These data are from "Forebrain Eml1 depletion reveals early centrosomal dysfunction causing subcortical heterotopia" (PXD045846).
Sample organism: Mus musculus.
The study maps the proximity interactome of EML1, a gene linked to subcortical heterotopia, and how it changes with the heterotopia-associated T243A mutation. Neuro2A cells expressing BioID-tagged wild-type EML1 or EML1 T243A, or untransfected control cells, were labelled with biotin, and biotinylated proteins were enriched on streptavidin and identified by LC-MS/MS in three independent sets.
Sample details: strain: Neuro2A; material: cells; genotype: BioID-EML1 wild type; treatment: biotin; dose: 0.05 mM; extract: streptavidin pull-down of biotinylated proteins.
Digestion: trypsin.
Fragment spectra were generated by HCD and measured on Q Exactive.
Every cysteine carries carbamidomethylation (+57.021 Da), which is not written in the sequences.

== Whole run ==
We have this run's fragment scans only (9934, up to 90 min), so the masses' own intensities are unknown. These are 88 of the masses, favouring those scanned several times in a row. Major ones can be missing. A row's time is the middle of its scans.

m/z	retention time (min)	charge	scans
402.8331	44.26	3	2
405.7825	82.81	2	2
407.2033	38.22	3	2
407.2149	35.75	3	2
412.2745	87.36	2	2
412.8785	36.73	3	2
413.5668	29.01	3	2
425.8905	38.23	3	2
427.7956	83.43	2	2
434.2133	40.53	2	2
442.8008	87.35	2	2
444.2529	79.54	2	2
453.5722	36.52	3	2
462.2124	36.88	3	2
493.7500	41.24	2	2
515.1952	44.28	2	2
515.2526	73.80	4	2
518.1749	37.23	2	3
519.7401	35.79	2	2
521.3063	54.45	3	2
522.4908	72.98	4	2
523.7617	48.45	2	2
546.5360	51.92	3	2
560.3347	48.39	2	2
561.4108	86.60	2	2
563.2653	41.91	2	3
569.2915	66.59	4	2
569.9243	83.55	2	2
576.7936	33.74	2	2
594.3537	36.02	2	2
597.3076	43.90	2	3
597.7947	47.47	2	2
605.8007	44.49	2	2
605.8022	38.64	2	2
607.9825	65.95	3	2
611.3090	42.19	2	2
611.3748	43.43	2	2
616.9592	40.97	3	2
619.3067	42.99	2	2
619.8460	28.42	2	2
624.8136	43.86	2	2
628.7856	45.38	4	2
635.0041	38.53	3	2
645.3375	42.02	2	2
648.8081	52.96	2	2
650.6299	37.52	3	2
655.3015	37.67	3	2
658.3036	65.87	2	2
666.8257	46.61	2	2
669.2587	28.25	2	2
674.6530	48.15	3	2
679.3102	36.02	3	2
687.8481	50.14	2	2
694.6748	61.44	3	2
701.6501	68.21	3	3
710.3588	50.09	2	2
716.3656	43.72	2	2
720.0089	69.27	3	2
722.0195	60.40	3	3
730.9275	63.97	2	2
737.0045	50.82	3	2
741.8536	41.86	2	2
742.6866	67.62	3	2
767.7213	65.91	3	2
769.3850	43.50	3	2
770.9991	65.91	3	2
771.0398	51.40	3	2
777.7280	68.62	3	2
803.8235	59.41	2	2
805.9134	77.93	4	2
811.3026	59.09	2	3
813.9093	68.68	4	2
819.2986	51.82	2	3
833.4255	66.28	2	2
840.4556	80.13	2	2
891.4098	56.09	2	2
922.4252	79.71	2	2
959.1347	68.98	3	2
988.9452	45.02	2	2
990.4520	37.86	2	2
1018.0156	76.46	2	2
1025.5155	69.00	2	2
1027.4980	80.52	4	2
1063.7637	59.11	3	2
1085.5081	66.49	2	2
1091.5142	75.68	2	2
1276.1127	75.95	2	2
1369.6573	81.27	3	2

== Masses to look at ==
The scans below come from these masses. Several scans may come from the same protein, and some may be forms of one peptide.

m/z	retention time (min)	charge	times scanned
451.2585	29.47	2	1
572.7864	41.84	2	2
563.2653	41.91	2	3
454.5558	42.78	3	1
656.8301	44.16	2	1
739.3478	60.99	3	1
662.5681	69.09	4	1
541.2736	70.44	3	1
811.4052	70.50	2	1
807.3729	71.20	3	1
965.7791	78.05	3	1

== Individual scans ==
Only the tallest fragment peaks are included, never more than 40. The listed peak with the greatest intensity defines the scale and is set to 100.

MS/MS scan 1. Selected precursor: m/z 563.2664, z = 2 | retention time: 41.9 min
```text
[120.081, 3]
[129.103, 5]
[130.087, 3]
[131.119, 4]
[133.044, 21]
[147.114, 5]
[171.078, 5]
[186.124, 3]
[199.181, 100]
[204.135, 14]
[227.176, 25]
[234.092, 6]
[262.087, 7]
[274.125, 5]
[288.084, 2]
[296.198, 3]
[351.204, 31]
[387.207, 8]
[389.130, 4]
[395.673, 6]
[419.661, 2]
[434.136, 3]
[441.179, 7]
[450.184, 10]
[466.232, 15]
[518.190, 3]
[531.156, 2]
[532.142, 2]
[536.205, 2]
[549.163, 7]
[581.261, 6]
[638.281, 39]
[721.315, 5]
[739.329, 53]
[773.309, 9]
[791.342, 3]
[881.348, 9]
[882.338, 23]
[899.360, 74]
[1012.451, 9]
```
Peptide call: LLCTGDDFGK
Posterior probability: 99%
Fragment matches:
```text
[120.081, 3] (Imm-F)
[129.103, 5] (y_1-H2O)
[130.087, 3] (y_1-NH3)
[131.119, 4] (?)
[133.044, 21] (Imm-C(cam))
[147.114, 5] (y_1)
[171.078, 5] (?)
[186.124, 3] (y_2-H2O)
[199.181, 100] (a_2)
[204.135, 14] (y_2)
[227.176, 25] (b_2)
[234.092, 6] (int CT-CO)
[262.087, 7] (int CT)
[274.125, 5] (int LC)
[288.084, 2] (int GDD)
[296.198, 3] (?)
[351.204, 31] (y_3)
[387.207, 8] (b_3)
[389.130, 4] (int TGDD)
[395.673, 6] (?)
[419.661, 2] (?)
[434.136, 3] (int CTGD)
[441.179, 7] (y_8-H2O²⁺)
[450.184, 10] (y_8²⁺)
[466.232, 15] (y_4)
[518.190, 3] (?)
[531.156, 2] (?)
[532.142, 2] (?)
[536.205, 2] (?)
[549.163, 7] (?)
[581.261, 6] (y_5)
[638.281, 39] (y_6)
[721.315, 5] (y_7-H2O)
[739.329, 53] (y_7)
[773.309, 9] (?)
[791.342, 3] (?)
[881.348, 9] (y_8-H2O)
[882.338, 23] (y_8-NH3)
[899.360, 74] (y_8)
[1012.451, 9] (y_9)
```

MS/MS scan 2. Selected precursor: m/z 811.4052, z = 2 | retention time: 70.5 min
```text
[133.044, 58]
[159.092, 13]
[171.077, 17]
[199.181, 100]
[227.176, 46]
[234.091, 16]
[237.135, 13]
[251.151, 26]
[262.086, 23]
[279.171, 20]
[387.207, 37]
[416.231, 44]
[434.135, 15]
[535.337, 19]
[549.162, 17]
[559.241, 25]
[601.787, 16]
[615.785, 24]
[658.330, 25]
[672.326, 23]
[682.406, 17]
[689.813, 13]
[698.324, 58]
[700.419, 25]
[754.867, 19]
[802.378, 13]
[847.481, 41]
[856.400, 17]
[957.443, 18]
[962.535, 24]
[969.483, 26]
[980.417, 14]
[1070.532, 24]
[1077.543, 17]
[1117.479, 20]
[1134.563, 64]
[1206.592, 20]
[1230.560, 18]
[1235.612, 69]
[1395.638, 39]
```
Against scan 1, the neutral mass is about 496.28 Da heavier. Recurring here: that scan's b_2 and b_3. Shifted by that mass: that scan's y_2 to 700.419 (y_6 here), y_3 to 847.481 (y_7 here), y_5 to 1077.543 (y_9 here), y_6 to 1134.563 (y_10 here), y_7 to 1235.612 (y_11 here).
Peptide call: LLCTGDDFGKVHLF
Posterior probability: 99%
Fragment matches:
```text
[133.044, 58] (Imm-C(cam))
[159.092, 13] (?)
[171.077, 17] (?)
[199.181, 100] (a_2)
[227.176, 46] (b_2)
[234.091, 16] (int CT-CO)
[237.135, 13] (int VH)
[251.151, 26] (int HL)
[262.086, 23] (int CT)
[279.171, 20] (y_2)
[387.207, 37] (b_3)
[416.231, 44] (y_3)
[434.135, 15] (int CTGD)
[535.337, 19] (?)
[549.162, 17] (?)
[559.241, 25] (?)
[601.787, 16] (?)
[615.785, 24] (?)
[658.330, 25] (?)
[672.326, 23] (b_12²⁺)
[682.406, 17] (?)
[689.813, 13] (y_12-NH3²⁺)
[698.324, 58] (y_12²⁺)
[700.419, 25] (y_6)
[754.867, 19] (y_13²⁺)
[802.378, 13] (?)
[847.481, 41] (y_7)
[856.400, 17] (?)
[957.443, 18] (?)
[962.535, 24] (?)
[969.483, 26] (?)
[980.417, 14] (?)
[1070.532, 24] (?)
[1077.543, 17] (y_9)
[1117.479, 20] (?)
[1134.563, 64] (y_10)
[1206.592, 20] (b_11)
[1230.560, 18] (?)
[1235.612, 69] (y_11)
[1395.638, 39] (y_12)
```

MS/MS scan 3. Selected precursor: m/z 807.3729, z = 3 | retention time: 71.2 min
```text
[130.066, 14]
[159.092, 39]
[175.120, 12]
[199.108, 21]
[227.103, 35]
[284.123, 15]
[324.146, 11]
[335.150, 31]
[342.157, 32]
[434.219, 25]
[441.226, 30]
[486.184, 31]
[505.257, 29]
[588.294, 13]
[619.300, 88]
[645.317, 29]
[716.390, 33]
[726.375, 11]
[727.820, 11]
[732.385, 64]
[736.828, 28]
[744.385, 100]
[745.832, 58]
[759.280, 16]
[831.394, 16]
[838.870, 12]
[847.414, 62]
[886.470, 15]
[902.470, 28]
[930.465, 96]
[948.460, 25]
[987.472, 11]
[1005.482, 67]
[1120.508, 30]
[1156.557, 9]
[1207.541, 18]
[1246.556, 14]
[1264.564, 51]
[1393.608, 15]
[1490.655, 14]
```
Peptide call: GFHVFGVWPEGSDGTDINAVCR
Posterior probability: 99%
Fragment matches:
```text
[130.066, 14] (?)
[159.092, 39] (Imm-W)
[175.120, 12] (y_1)
[199.108, 21] (int PE-CO)
[227.103, 35] (int PE)
[284.123, 15] (int PEG)
[324.146, 11] (b_3-H2O)
[335.150, 31] (y_2)
[342.157, 32] (b_3)
[434.219, 25] (y_3)
[441.226, 30] (b_4)
[486.184, 31] (int PEGSD)
[505.257, 29] (y_4)
[588.294, 13] (b_5)
[619.300, 88] (y_5)
[645.317, 29] (b_6)
[716.390, 33] (a_7)
[726.375, 11] (b_7-H2O)
[727.820, 11] (?)
[732.385, 64] (y_6)
[736.828, 28] (?)
[744.385, 100] (b_7)
[745.832, 58] (y_14²⁺)
[759.280, 16] (?)
[831.394, 16] (?)
[838.870, 12] (y_15²⁺)
[847.414, 62] (y_7)
[886.470, 15] (?)
[902.470, 28] (a_8)
[930.465, 96] (b_8)
[948.460, 25] (y_8)
[987.472, 11] (y_9-H2O)
[1005.482, 67] (y_9)
[1120.508, 30] (y_10)
[1156.557, 9] (b_10)
[1207.541, 18] (y_11)
[1246.556, 14] (y_12-H2O)
[1264.564, 51] (y_12)
[1393.608, 15] (y_13)
[1490.655, 14] (y_14)
```

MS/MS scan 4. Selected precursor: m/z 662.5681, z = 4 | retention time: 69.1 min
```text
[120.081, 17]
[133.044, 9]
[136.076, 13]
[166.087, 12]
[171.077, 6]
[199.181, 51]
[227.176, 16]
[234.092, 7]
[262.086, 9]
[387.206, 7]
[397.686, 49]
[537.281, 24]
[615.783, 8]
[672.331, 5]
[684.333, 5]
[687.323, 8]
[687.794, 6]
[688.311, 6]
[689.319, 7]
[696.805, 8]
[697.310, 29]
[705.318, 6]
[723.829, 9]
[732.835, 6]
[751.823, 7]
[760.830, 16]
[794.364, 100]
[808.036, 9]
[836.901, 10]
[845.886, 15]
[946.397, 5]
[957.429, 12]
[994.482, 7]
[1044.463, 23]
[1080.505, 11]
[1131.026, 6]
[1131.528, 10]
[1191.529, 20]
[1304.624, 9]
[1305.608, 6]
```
Compared with scan 2, this peptide measures about 1025.45 Da heavier. The peaks in common include scan 2's b_2, b_3 and b_12²⁺. Moved by the same mass: that scan's y_2 to 1304.624 (y_10 here).
Peptide call: LLCTGDDFGKVHLFSYPCSQFR
Posterior probability: 99%
Fragment matches:
```text
[120.081, 17] (Imm-F)
[133.044, 9] (Imm-C(cam))
[136.076, 13] (Imm-Y)
[166.087, 12] (?)
[171.077, 6] (?)
[199.181, 51] (a_2)
[227.176, 16] (b_2)
[234.092, 7] (int CT-CO)
[262.086, 9] (int CT)
[387.206, 7] (b_3)
[397.686, 49] (y_6²⁺)
[537.281, 24] (y_4)
[615.783, 8] (?)
[672.331, 5] (b_12²⁺)
[684.333, 5] (?)
[687.323, 8] (?)
[687.794, 6] (?)
[688.311, 6] (?)
[689.319, 7] (?)
[696.805, 8] (?)
[697.310, 29] (y_5)
[705.318, 6] (?)
[723.829, 9] (?)
[732.835, 6] (?)
[751.823, 7] (?)
[760.830, 16] (?)
[794.364, 100] (y_6)
[808.036, 9] (?)
[836.901, 10] (?)
[845.886, 15] (?)
[946.397, 5] (?)
[957.429, 12] (y_7)
[994.482, 7] (y_16²⁺)
[1044.463, 23] (y_8)
[1080.505, 11] (y_18²⁺)
[1131.026, 6] (y_19²⁺)
[1131.528, 10] (y_19²⁺ iso1)
[1191.529, 20] (y_9)
[1304.624, 9] (y_10)
[1305.608, 6] (?)
```

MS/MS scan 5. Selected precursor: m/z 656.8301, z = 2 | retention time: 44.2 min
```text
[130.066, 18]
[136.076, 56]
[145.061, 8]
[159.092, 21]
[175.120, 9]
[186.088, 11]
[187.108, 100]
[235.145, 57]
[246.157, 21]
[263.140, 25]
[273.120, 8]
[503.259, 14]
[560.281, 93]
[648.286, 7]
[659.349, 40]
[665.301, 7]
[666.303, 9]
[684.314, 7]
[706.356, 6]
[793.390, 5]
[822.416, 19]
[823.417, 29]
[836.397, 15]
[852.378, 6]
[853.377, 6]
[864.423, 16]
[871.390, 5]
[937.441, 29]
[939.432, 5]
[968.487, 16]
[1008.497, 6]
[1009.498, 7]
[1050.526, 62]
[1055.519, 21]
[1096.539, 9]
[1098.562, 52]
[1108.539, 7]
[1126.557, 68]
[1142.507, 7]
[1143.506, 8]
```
Peptide call: YVLTGRYDSAPA
Posterior probability: 99%
Fragment matches:
```text
[130.066, 18] (?)
[136.076, 56] (Imm-Y)
[145.061, 8] (?)
[159.092, 21] (?)
[175.120, 9] (?)
[186.088, 11] (?)
[187.108, 100] (y_2)
[235.145, 57] (a_2)
[246.157, 21] (?)
[263.140, 25] (b_2)
[273.120, 8] (?)
[503.259, 14] (?)
[560.281, 93] (?)
[648.286, 7] (?)
[659.349, 40] (?)
[665.301, 7] (?)
[666.303, 9] (?)
[684.314, 7] (?)
[706.356, 6] (?)
[793.390, 5] (?)
[822.416, 19] (?)
[823.417, 29] (?)
[836.397, 15] (y_8)
[852.378, 6] (?)
[853.377, 6] (?)
[864.423, 16] (?)
[871.390, 5] (?)
[937.441, 29] (y_9)
[939.432, 5] (?)
[968.487, 16] (b_8)
[1008.497, 6] (?)
[1009.498, 7] (?)
[1050.526, 62] (y_10)
[1055.519, 21] (b_9)
[1096.539, 9] (?)
[1098.562, 52] (a_10)
[1108.539, 7] (b_10-H2O)
[1126.557, 68] (b_10)
[1142.507, 7] (?)
[1143.506, 8] (?)
```

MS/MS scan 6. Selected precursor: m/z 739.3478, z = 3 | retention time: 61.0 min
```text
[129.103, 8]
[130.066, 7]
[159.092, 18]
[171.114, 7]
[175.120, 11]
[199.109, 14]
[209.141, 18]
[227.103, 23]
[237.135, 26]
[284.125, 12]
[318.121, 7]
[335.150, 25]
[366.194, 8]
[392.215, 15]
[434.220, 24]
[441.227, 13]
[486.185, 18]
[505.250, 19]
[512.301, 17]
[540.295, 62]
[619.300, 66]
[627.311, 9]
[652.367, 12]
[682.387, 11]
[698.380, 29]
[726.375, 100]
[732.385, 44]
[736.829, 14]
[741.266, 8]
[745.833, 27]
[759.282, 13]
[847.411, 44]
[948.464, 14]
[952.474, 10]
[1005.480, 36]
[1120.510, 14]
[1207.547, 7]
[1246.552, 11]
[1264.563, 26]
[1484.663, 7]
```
Compared with scan 3, this peptide measures about 204.08 Da lighter. The peaks in common include that scan's y_6, y_7, y_8, y_9, y_10, y_11, y_12 and y_14²⁺. Shifted by that mass: that scan's b_8 to 726.375 (b_6 here), b_10 to 952.474 (b_8 here).
Peptide call: HVFGVWPEGSDGTDINAVCR
Posterior probability: 99%
Fragment matches:
```text
[129.103, 8] (?)
[130.066, 7] (?)
[159.092, 18] (Imm-W)
[171.114, 7] (int AV)
[175.120, 11] (y_1)
[199.109, 14] (int PE-CO)
[209.141, 18] (a_2)
[227.103, 23] (int PE)
[237.135, 26] (b_2)
[284.125, 12] (int PEG)
[318.121, 7] (y_2-NH3)
[335.150, 25] (y_2)
[366.194, 8] (b_3-H2O)
[392.215, 15] (?)
[434.220, 24] (y_3)
[441.227, 13] (b_4)
[486.185, 18] (int PEGSD)
[505.250, 19] (?)
[512.301, 17] (a_5)
[540.295, 62] (b_5)
[619.300, 66] (y_5)
[627.311, 9] (?)
[652.367, 12] (?)
[682.387, 11] (?)
[698.380, 29] (a_6)
[726.375, 100] (b_6)
[732.385, 44] (y_6)
[736.829, 14] (y_14-H2O²⁺)
[741.266, 8] (?)
[745.833, 27] (y_14²⁺)
[759.282, 13] (?)
[847.411, 44] (y_7)
[948.464, 14] (y_8)
[952.474, 10] (b_8)
[1005.480, 36] (y_9)
[1120.510, 14] (y_10)
[1207.547, 7] (y_11)
[1246.552, 11] (y_12-H2O)
[1264.563, 26] (y_12)
[1484.663, 7] (b_14)
```

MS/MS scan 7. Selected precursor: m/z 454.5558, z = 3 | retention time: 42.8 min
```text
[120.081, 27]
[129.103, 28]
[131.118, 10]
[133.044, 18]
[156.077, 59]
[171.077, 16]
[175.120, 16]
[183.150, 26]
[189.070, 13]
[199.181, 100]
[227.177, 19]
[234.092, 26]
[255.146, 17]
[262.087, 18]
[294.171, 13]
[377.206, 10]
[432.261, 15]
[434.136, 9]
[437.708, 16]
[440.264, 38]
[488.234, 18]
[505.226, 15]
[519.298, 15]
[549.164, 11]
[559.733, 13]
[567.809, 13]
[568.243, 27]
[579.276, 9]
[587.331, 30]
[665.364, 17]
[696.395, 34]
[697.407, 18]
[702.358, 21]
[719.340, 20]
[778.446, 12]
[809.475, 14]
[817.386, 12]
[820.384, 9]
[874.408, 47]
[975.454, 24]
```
Compared with scan 1, the neutral mass is about 236.13 Da heavier. Recurring here: scan 1's b_2. Shifted by that mass: that scan's y_2 to 440.264 (y_4 here), y_3 to 587.331 (y_5 here), y_4 to 702.358 (y_6 here), y_5 to 817.386 (y_7 here), y_6 to 874.408 (y_8 here).
Peptide call: LLCTGDDFGKVH
Posterior probability: 99%
Fragment matches:
```text
[120.081, 27] (Imm-F)
[129.103, 28] (?)
[131.118, 10] (?)
[133.044, 18] (Imm-C(cam))
[156.077, 59] (y_1)
[171.077, 16] (?)
[175.120, 16] (?)
[183.150, 26] (?)
[189.070, 13] (?)
[199.181, 100] (a_2)
[227.177, 19] (b_2)
[234.092, 26] (int CT-CO)
[255.146, 17] (y_2)
[262.087, 18] (int CT)
[294.171, 13] (y_5²⁺)
[377.206, 10] (?)
[432.261, 15] (int FGKV)
[434.136, 9] (int CTGD)
[437.708, 16] (y_8²⁺)
[440.264, 38] (y_4)
[488.234, 18] (y_9²⁺)
[505.226, 15] (?)
[519.298, 15] (?)
[549.164, 11] (?)
[559.733, 13] (y_10-NH3²⁺)
[567.809, 13] (?)
[568.243, 27] (y_10²⁺)
[579.276, 9] (?)
[587.331, 30] (y_5)
[665.364, 17] (?)
[696.395, 34] (?)
[697.407, 18] (?)
[702.358, 21] (y_6)
[719.340, 20] (?)
[778.446, 12] (?)
[809.475, 14] (?)
[817.386, 12] (y_7)
[820.384, 9] (?)
[874.408, 47] (y_8)
[975.454, 24] (y_9)
```

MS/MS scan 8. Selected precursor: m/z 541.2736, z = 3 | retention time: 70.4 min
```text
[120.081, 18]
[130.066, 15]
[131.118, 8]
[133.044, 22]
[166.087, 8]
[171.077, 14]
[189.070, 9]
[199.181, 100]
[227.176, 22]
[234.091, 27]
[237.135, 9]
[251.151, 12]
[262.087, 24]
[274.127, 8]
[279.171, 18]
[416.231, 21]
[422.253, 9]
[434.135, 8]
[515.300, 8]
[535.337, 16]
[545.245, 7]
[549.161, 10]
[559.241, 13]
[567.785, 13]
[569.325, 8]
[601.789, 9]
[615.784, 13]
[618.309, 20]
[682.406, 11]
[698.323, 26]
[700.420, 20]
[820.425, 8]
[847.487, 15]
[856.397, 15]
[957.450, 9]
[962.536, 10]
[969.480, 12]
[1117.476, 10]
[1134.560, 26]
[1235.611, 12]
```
The same neutral mass as scan 2, in a different charge state and at about the same time. Shared peaks include that scan's b_2, y_2, y_3, y_6, y_7, y_10, y_11 and y_12²⁺.
Peptide call: LLCTGDDFGKVHLF
Posterior probability: 99%
Fragment matches:
```text
[120.081, 18] (Imm-F)
[130.066, 15] (?)
[131.118, 8] (?)
[133.044, 22] (Imm-C(cam))
[166.087, 8] (y_1)
[171.077, 14] (?)
[189.070, 9] (?)
[199.181, 100] (a_2)
[227.176, 22] (b_2)
[234.091, 27] (int CT-CO)
[237.135, 9] (int VH)
[251.151, 12] (int HL)
[262.087, 24] (int CT)
[274.127, 8] (?)
[279.171, 18] (y_2)
[416.231, 21] (y_3)
[422.253, 9] (int GKVH)
[434.135, 8] (int CTGD)
[515.300, 8] (y_4)
[535.337, 16] (?)
[545.245, 7] (?)
[549.161, 10] (?)
[559.241, 13] (?)
[567.785, 13] (y_10²⁺)
[569.325, 8] (?)
[601.789, 9] (?)
[615.784, 13] (?)
[618.309, 20] (y_11²⁺)
[682.406, 11] (?)
[698.323, 26] (y_12²⁺)
[700.420, 20] (y_6)
[820.425, 8] (?)
[847.487, 15] (y_7)
[856.397, 15] (?)
[957.450, 9] (?)
[962.536, 10] (?)
[969.480, 12] (?)
[1117.476, 10] (?)
[1134.560, 26] (y_10)
[1235.611, 12] (y_11)
```

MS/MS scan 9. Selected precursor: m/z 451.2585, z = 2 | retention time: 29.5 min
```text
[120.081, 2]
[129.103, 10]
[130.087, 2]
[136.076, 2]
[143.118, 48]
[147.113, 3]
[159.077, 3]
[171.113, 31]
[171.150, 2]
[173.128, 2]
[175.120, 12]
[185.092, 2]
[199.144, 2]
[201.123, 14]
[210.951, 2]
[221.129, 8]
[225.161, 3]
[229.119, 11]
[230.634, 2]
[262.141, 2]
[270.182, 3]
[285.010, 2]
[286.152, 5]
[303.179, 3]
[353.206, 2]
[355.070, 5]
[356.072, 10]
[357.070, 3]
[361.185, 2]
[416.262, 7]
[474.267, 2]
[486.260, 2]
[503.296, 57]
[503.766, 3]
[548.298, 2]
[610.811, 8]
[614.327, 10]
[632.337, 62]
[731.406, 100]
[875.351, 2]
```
Peptide call: GIIDSQIR
Posterior probability: 60%
Fragment matches:
```text
[120.081, 2] (?)
[129.103, 10] (?)
[130.087, 2] (?)
[136.076, 2] (?)
[143.118, 48] (a_2)
[147.113, 3] (?)
[159.077, 3] (?)
[171.113, 31] (b_2)
[171.150, 2] (?)
[173.128, 2] (?)
[175.120, 12] (y_1)
[185.092, 2] (?)
[199.144, 2] (?)
[201.123, 14] (int ID-CO)
[210.951, 2] (?)
[221.129, 8] (?)
[225.161, 3] (?)
[229.119, 11] (int ID)
[230.634, 2] (?)
[262.141, 2] (?)
[270.182, 3] (?)
[285.010, 2] (?)
[286.152, 5] (?)
[303.179, 3] (?)
[353.206, 2] (?)
[355.070, 5] (?)
[356.072, 10] (?)
[357.070, 3] (?)
[361.185, 2] (?)
[416.262, 7] (y_3)
[474.267, 2] (?)
[486.260, 2] (b_5)
[503.296, 57] (y_4)
[503.766, 3] (?)
[548.298, 2] (?)
[610.811, 8] (?)
[614.327, 10] (b_6)
[632.337, 62] (?)
[731.406, 100] (y_6)
[875.351, 2] (?)
```

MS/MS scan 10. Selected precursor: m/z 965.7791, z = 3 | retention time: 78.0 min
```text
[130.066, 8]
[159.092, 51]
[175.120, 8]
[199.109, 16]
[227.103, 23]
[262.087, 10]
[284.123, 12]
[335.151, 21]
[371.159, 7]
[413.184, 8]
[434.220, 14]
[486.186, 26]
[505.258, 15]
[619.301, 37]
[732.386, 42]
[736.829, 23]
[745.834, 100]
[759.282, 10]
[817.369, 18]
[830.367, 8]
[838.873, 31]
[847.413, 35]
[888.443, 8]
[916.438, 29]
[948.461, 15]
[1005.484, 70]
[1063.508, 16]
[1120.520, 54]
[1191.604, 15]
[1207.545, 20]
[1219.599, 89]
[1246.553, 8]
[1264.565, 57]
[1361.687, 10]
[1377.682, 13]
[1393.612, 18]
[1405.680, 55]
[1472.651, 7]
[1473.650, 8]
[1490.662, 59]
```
Compared with scan 3, this peptide measures about 475.22 Da heavier. Shared peaks include scan 3's y_8, y_9, y_11, y_12, y_13, y_14, y_14²⁺ and y_15²⁺. Shifted by that mass: that scan's b_3 to 817.369 (b_7 here), b_4 to 916.438 (b_8 here), b_5 to 1063.508 (b_9 here), b_6 to 1120.520 (b_10 here), b_7 to 1219.599 (b_11 here).
Peptide call: TCTLGFHVFGVWPEGSDGTDINAVCR
Posterior probability: 99%
Fragment matches:
```text
[130.066, 8] (?)
[159.092, 51] (Imm-W)
[175.120, 8] (y_1)
[199.109, 16] (int PE-CO)
[227.103, 23] (int PE)
[262.087, 10] (b_2)
[284.123, 12] (int PEG)
[335.151, 21] (y_2)
[371.159, 7] (int PEGS)
[413.184, 8] (int WPE)
[434.220, 14] (y_3)
[486.186, 26] (int PEGSD)
[505.258, 15] (y_4)
[619.301, 37] (y_5)
[732.386, 42] (y_6)
[736.829, 23] (y_14-H2O²⁺)
[745.834, 100] (y_14²⁺)
[759.282, 10] (?)
[817.369, 18] (b_7)
[830.367, 8] (y_15-NH3²⁺)
[838.873, 31] (y_15²⁺)
[847.413, 35] (y_7)
[888.443, 8] (a_8)
[916.438, 29] (b_8)
[948.461, 15] (y_8)
[1005.484, 70] (y_9)
[1063.508, 16] (b_9)
[1120.520, 54] (b_10)
[1191.604, 15] (a_11)
[1207.545, 20] (y_11)
[1219.599, 89] (b_11)
[1246.553, 8] (y_12-H2O)
[1264.565, 57] (y_12)
[1361.687, 10] (?)
[1377.682, 13] (a_12)
[1393.612, 18] (y_13)
[1405.680, 55] (b_12)
[1472.651, 7] (y_14-H2O)
[1473.650, 8] (y_14-H2O iso1)
[1490.662, 59] (y_14)
```

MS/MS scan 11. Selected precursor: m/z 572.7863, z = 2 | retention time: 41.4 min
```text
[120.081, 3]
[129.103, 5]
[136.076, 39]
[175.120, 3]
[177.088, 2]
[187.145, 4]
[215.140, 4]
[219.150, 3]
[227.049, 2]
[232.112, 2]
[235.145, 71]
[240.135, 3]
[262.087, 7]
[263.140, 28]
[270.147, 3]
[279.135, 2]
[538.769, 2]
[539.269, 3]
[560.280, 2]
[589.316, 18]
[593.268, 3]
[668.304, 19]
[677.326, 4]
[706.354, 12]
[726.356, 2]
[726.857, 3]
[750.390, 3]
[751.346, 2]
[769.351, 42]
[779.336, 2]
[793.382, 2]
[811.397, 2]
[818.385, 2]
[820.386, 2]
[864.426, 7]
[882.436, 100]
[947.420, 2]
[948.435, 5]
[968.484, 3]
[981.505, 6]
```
Relative to scan 5, the neutral mass is about 168.09 Da lighter. Recurring here: scan 5's b_2 and b_8. Shifted by that mass: that scan's y_8 to 668.304 (y_6 here), y_9 to 769.351 (y_7 here), y_10 to 882.436 (y_8 here).
Peptide call: YVLTGRYDSA
Posterior probability: 99%
Fragment matches:
```text
[120.081, 3] (?)
[129.103, 5] (?)
[136.076, 39] (Imm-Y)
[175.120, 3] (?)
[177.088, 2] (y_2)
[187.145, 4] (int LT-CO)
[215.140, 4] (int LT)
[219.150, 3] (?)
[227.049, 2] (?)
[232.112, 2] (?)
[235.145, 71] (a_2)
[240.135, 3] (?)
[262.087, 7] (?)
[263.140, 28] (b_2)
[270.147, 3] (?)
[279.135, 2] (?)
[538.769, 2] (?)
[539.269, 3] (?)
[560.280, 2] (?)
[589.316, 18] (?)
[593.268, 3] (y_5-H2O)
[668.304, 19] (y_6)
[677.326, 4] (?)
[706.354, 12] (?)
[726.356, 2] (?)
[726.857, 3] (?)
[750.390, 3] (?)
[751.346, 2] (y_7-H2O)
[769.351, 42] (y_7)
[779.336, 2] (?)
[793.382, 2] (?)
[811.397, 2] (?)
[818.385, 2] (?)
[820.386, 2] (?)
[864.426, 7] (y_8-H2O)
[882.436, 100] (y_8)
[947.420, 2] (?)
[948.435, 5] (?)
[968.484, 3] (b_8)
[981.505, 6] (y_9)
```

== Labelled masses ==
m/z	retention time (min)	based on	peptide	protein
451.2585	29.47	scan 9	GIIDSQIR (uncertain)	-
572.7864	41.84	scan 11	YVLTGRYDSA	Streptavidin (P22629) of Streptomyces avidinii, a contaminant
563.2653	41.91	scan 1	LLCTGDDFGK	Eml1
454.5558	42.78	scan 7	LLCTGDDFGKVH	Eml1
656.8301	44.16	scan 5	YVLTGRYDSAPA	Streptavidin (P22629) of Streptomyces avidinii, a contaminant
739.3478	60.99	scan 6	HVFGVWPEGSDGTDINAVCR	Eml1
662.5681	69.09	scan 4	LLCTGDDFGKVHLFSYPCSQFR	Eml1
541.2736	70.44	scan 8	LLCTGDDFGKVHLF	Eml1
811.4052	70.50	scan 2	LLCTGDDFGKVHLF	Eml1
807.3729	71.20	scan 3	GFHVFGVWPEGSDGTDINAVCR	Eml1
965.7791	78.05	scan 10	TCTLGFHVFGVWPEGSDGTDINAVCR	Eml1

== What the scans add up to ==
- Scans 1, 2, 3, 4, 6, 7, 8 and 10: 7 peptides of Echinoderm microtubule-associated protein-like 1 (Eml1, Q05BC3). These scans cover residues 721-746 and 752-773 of its 814 residues.
- Scans 5 and 11: 2 peptides of Streptavidin (P22629, Streptomyces avidinii), a common contaminant. These scans cover residues 78-89 of its 183 residues.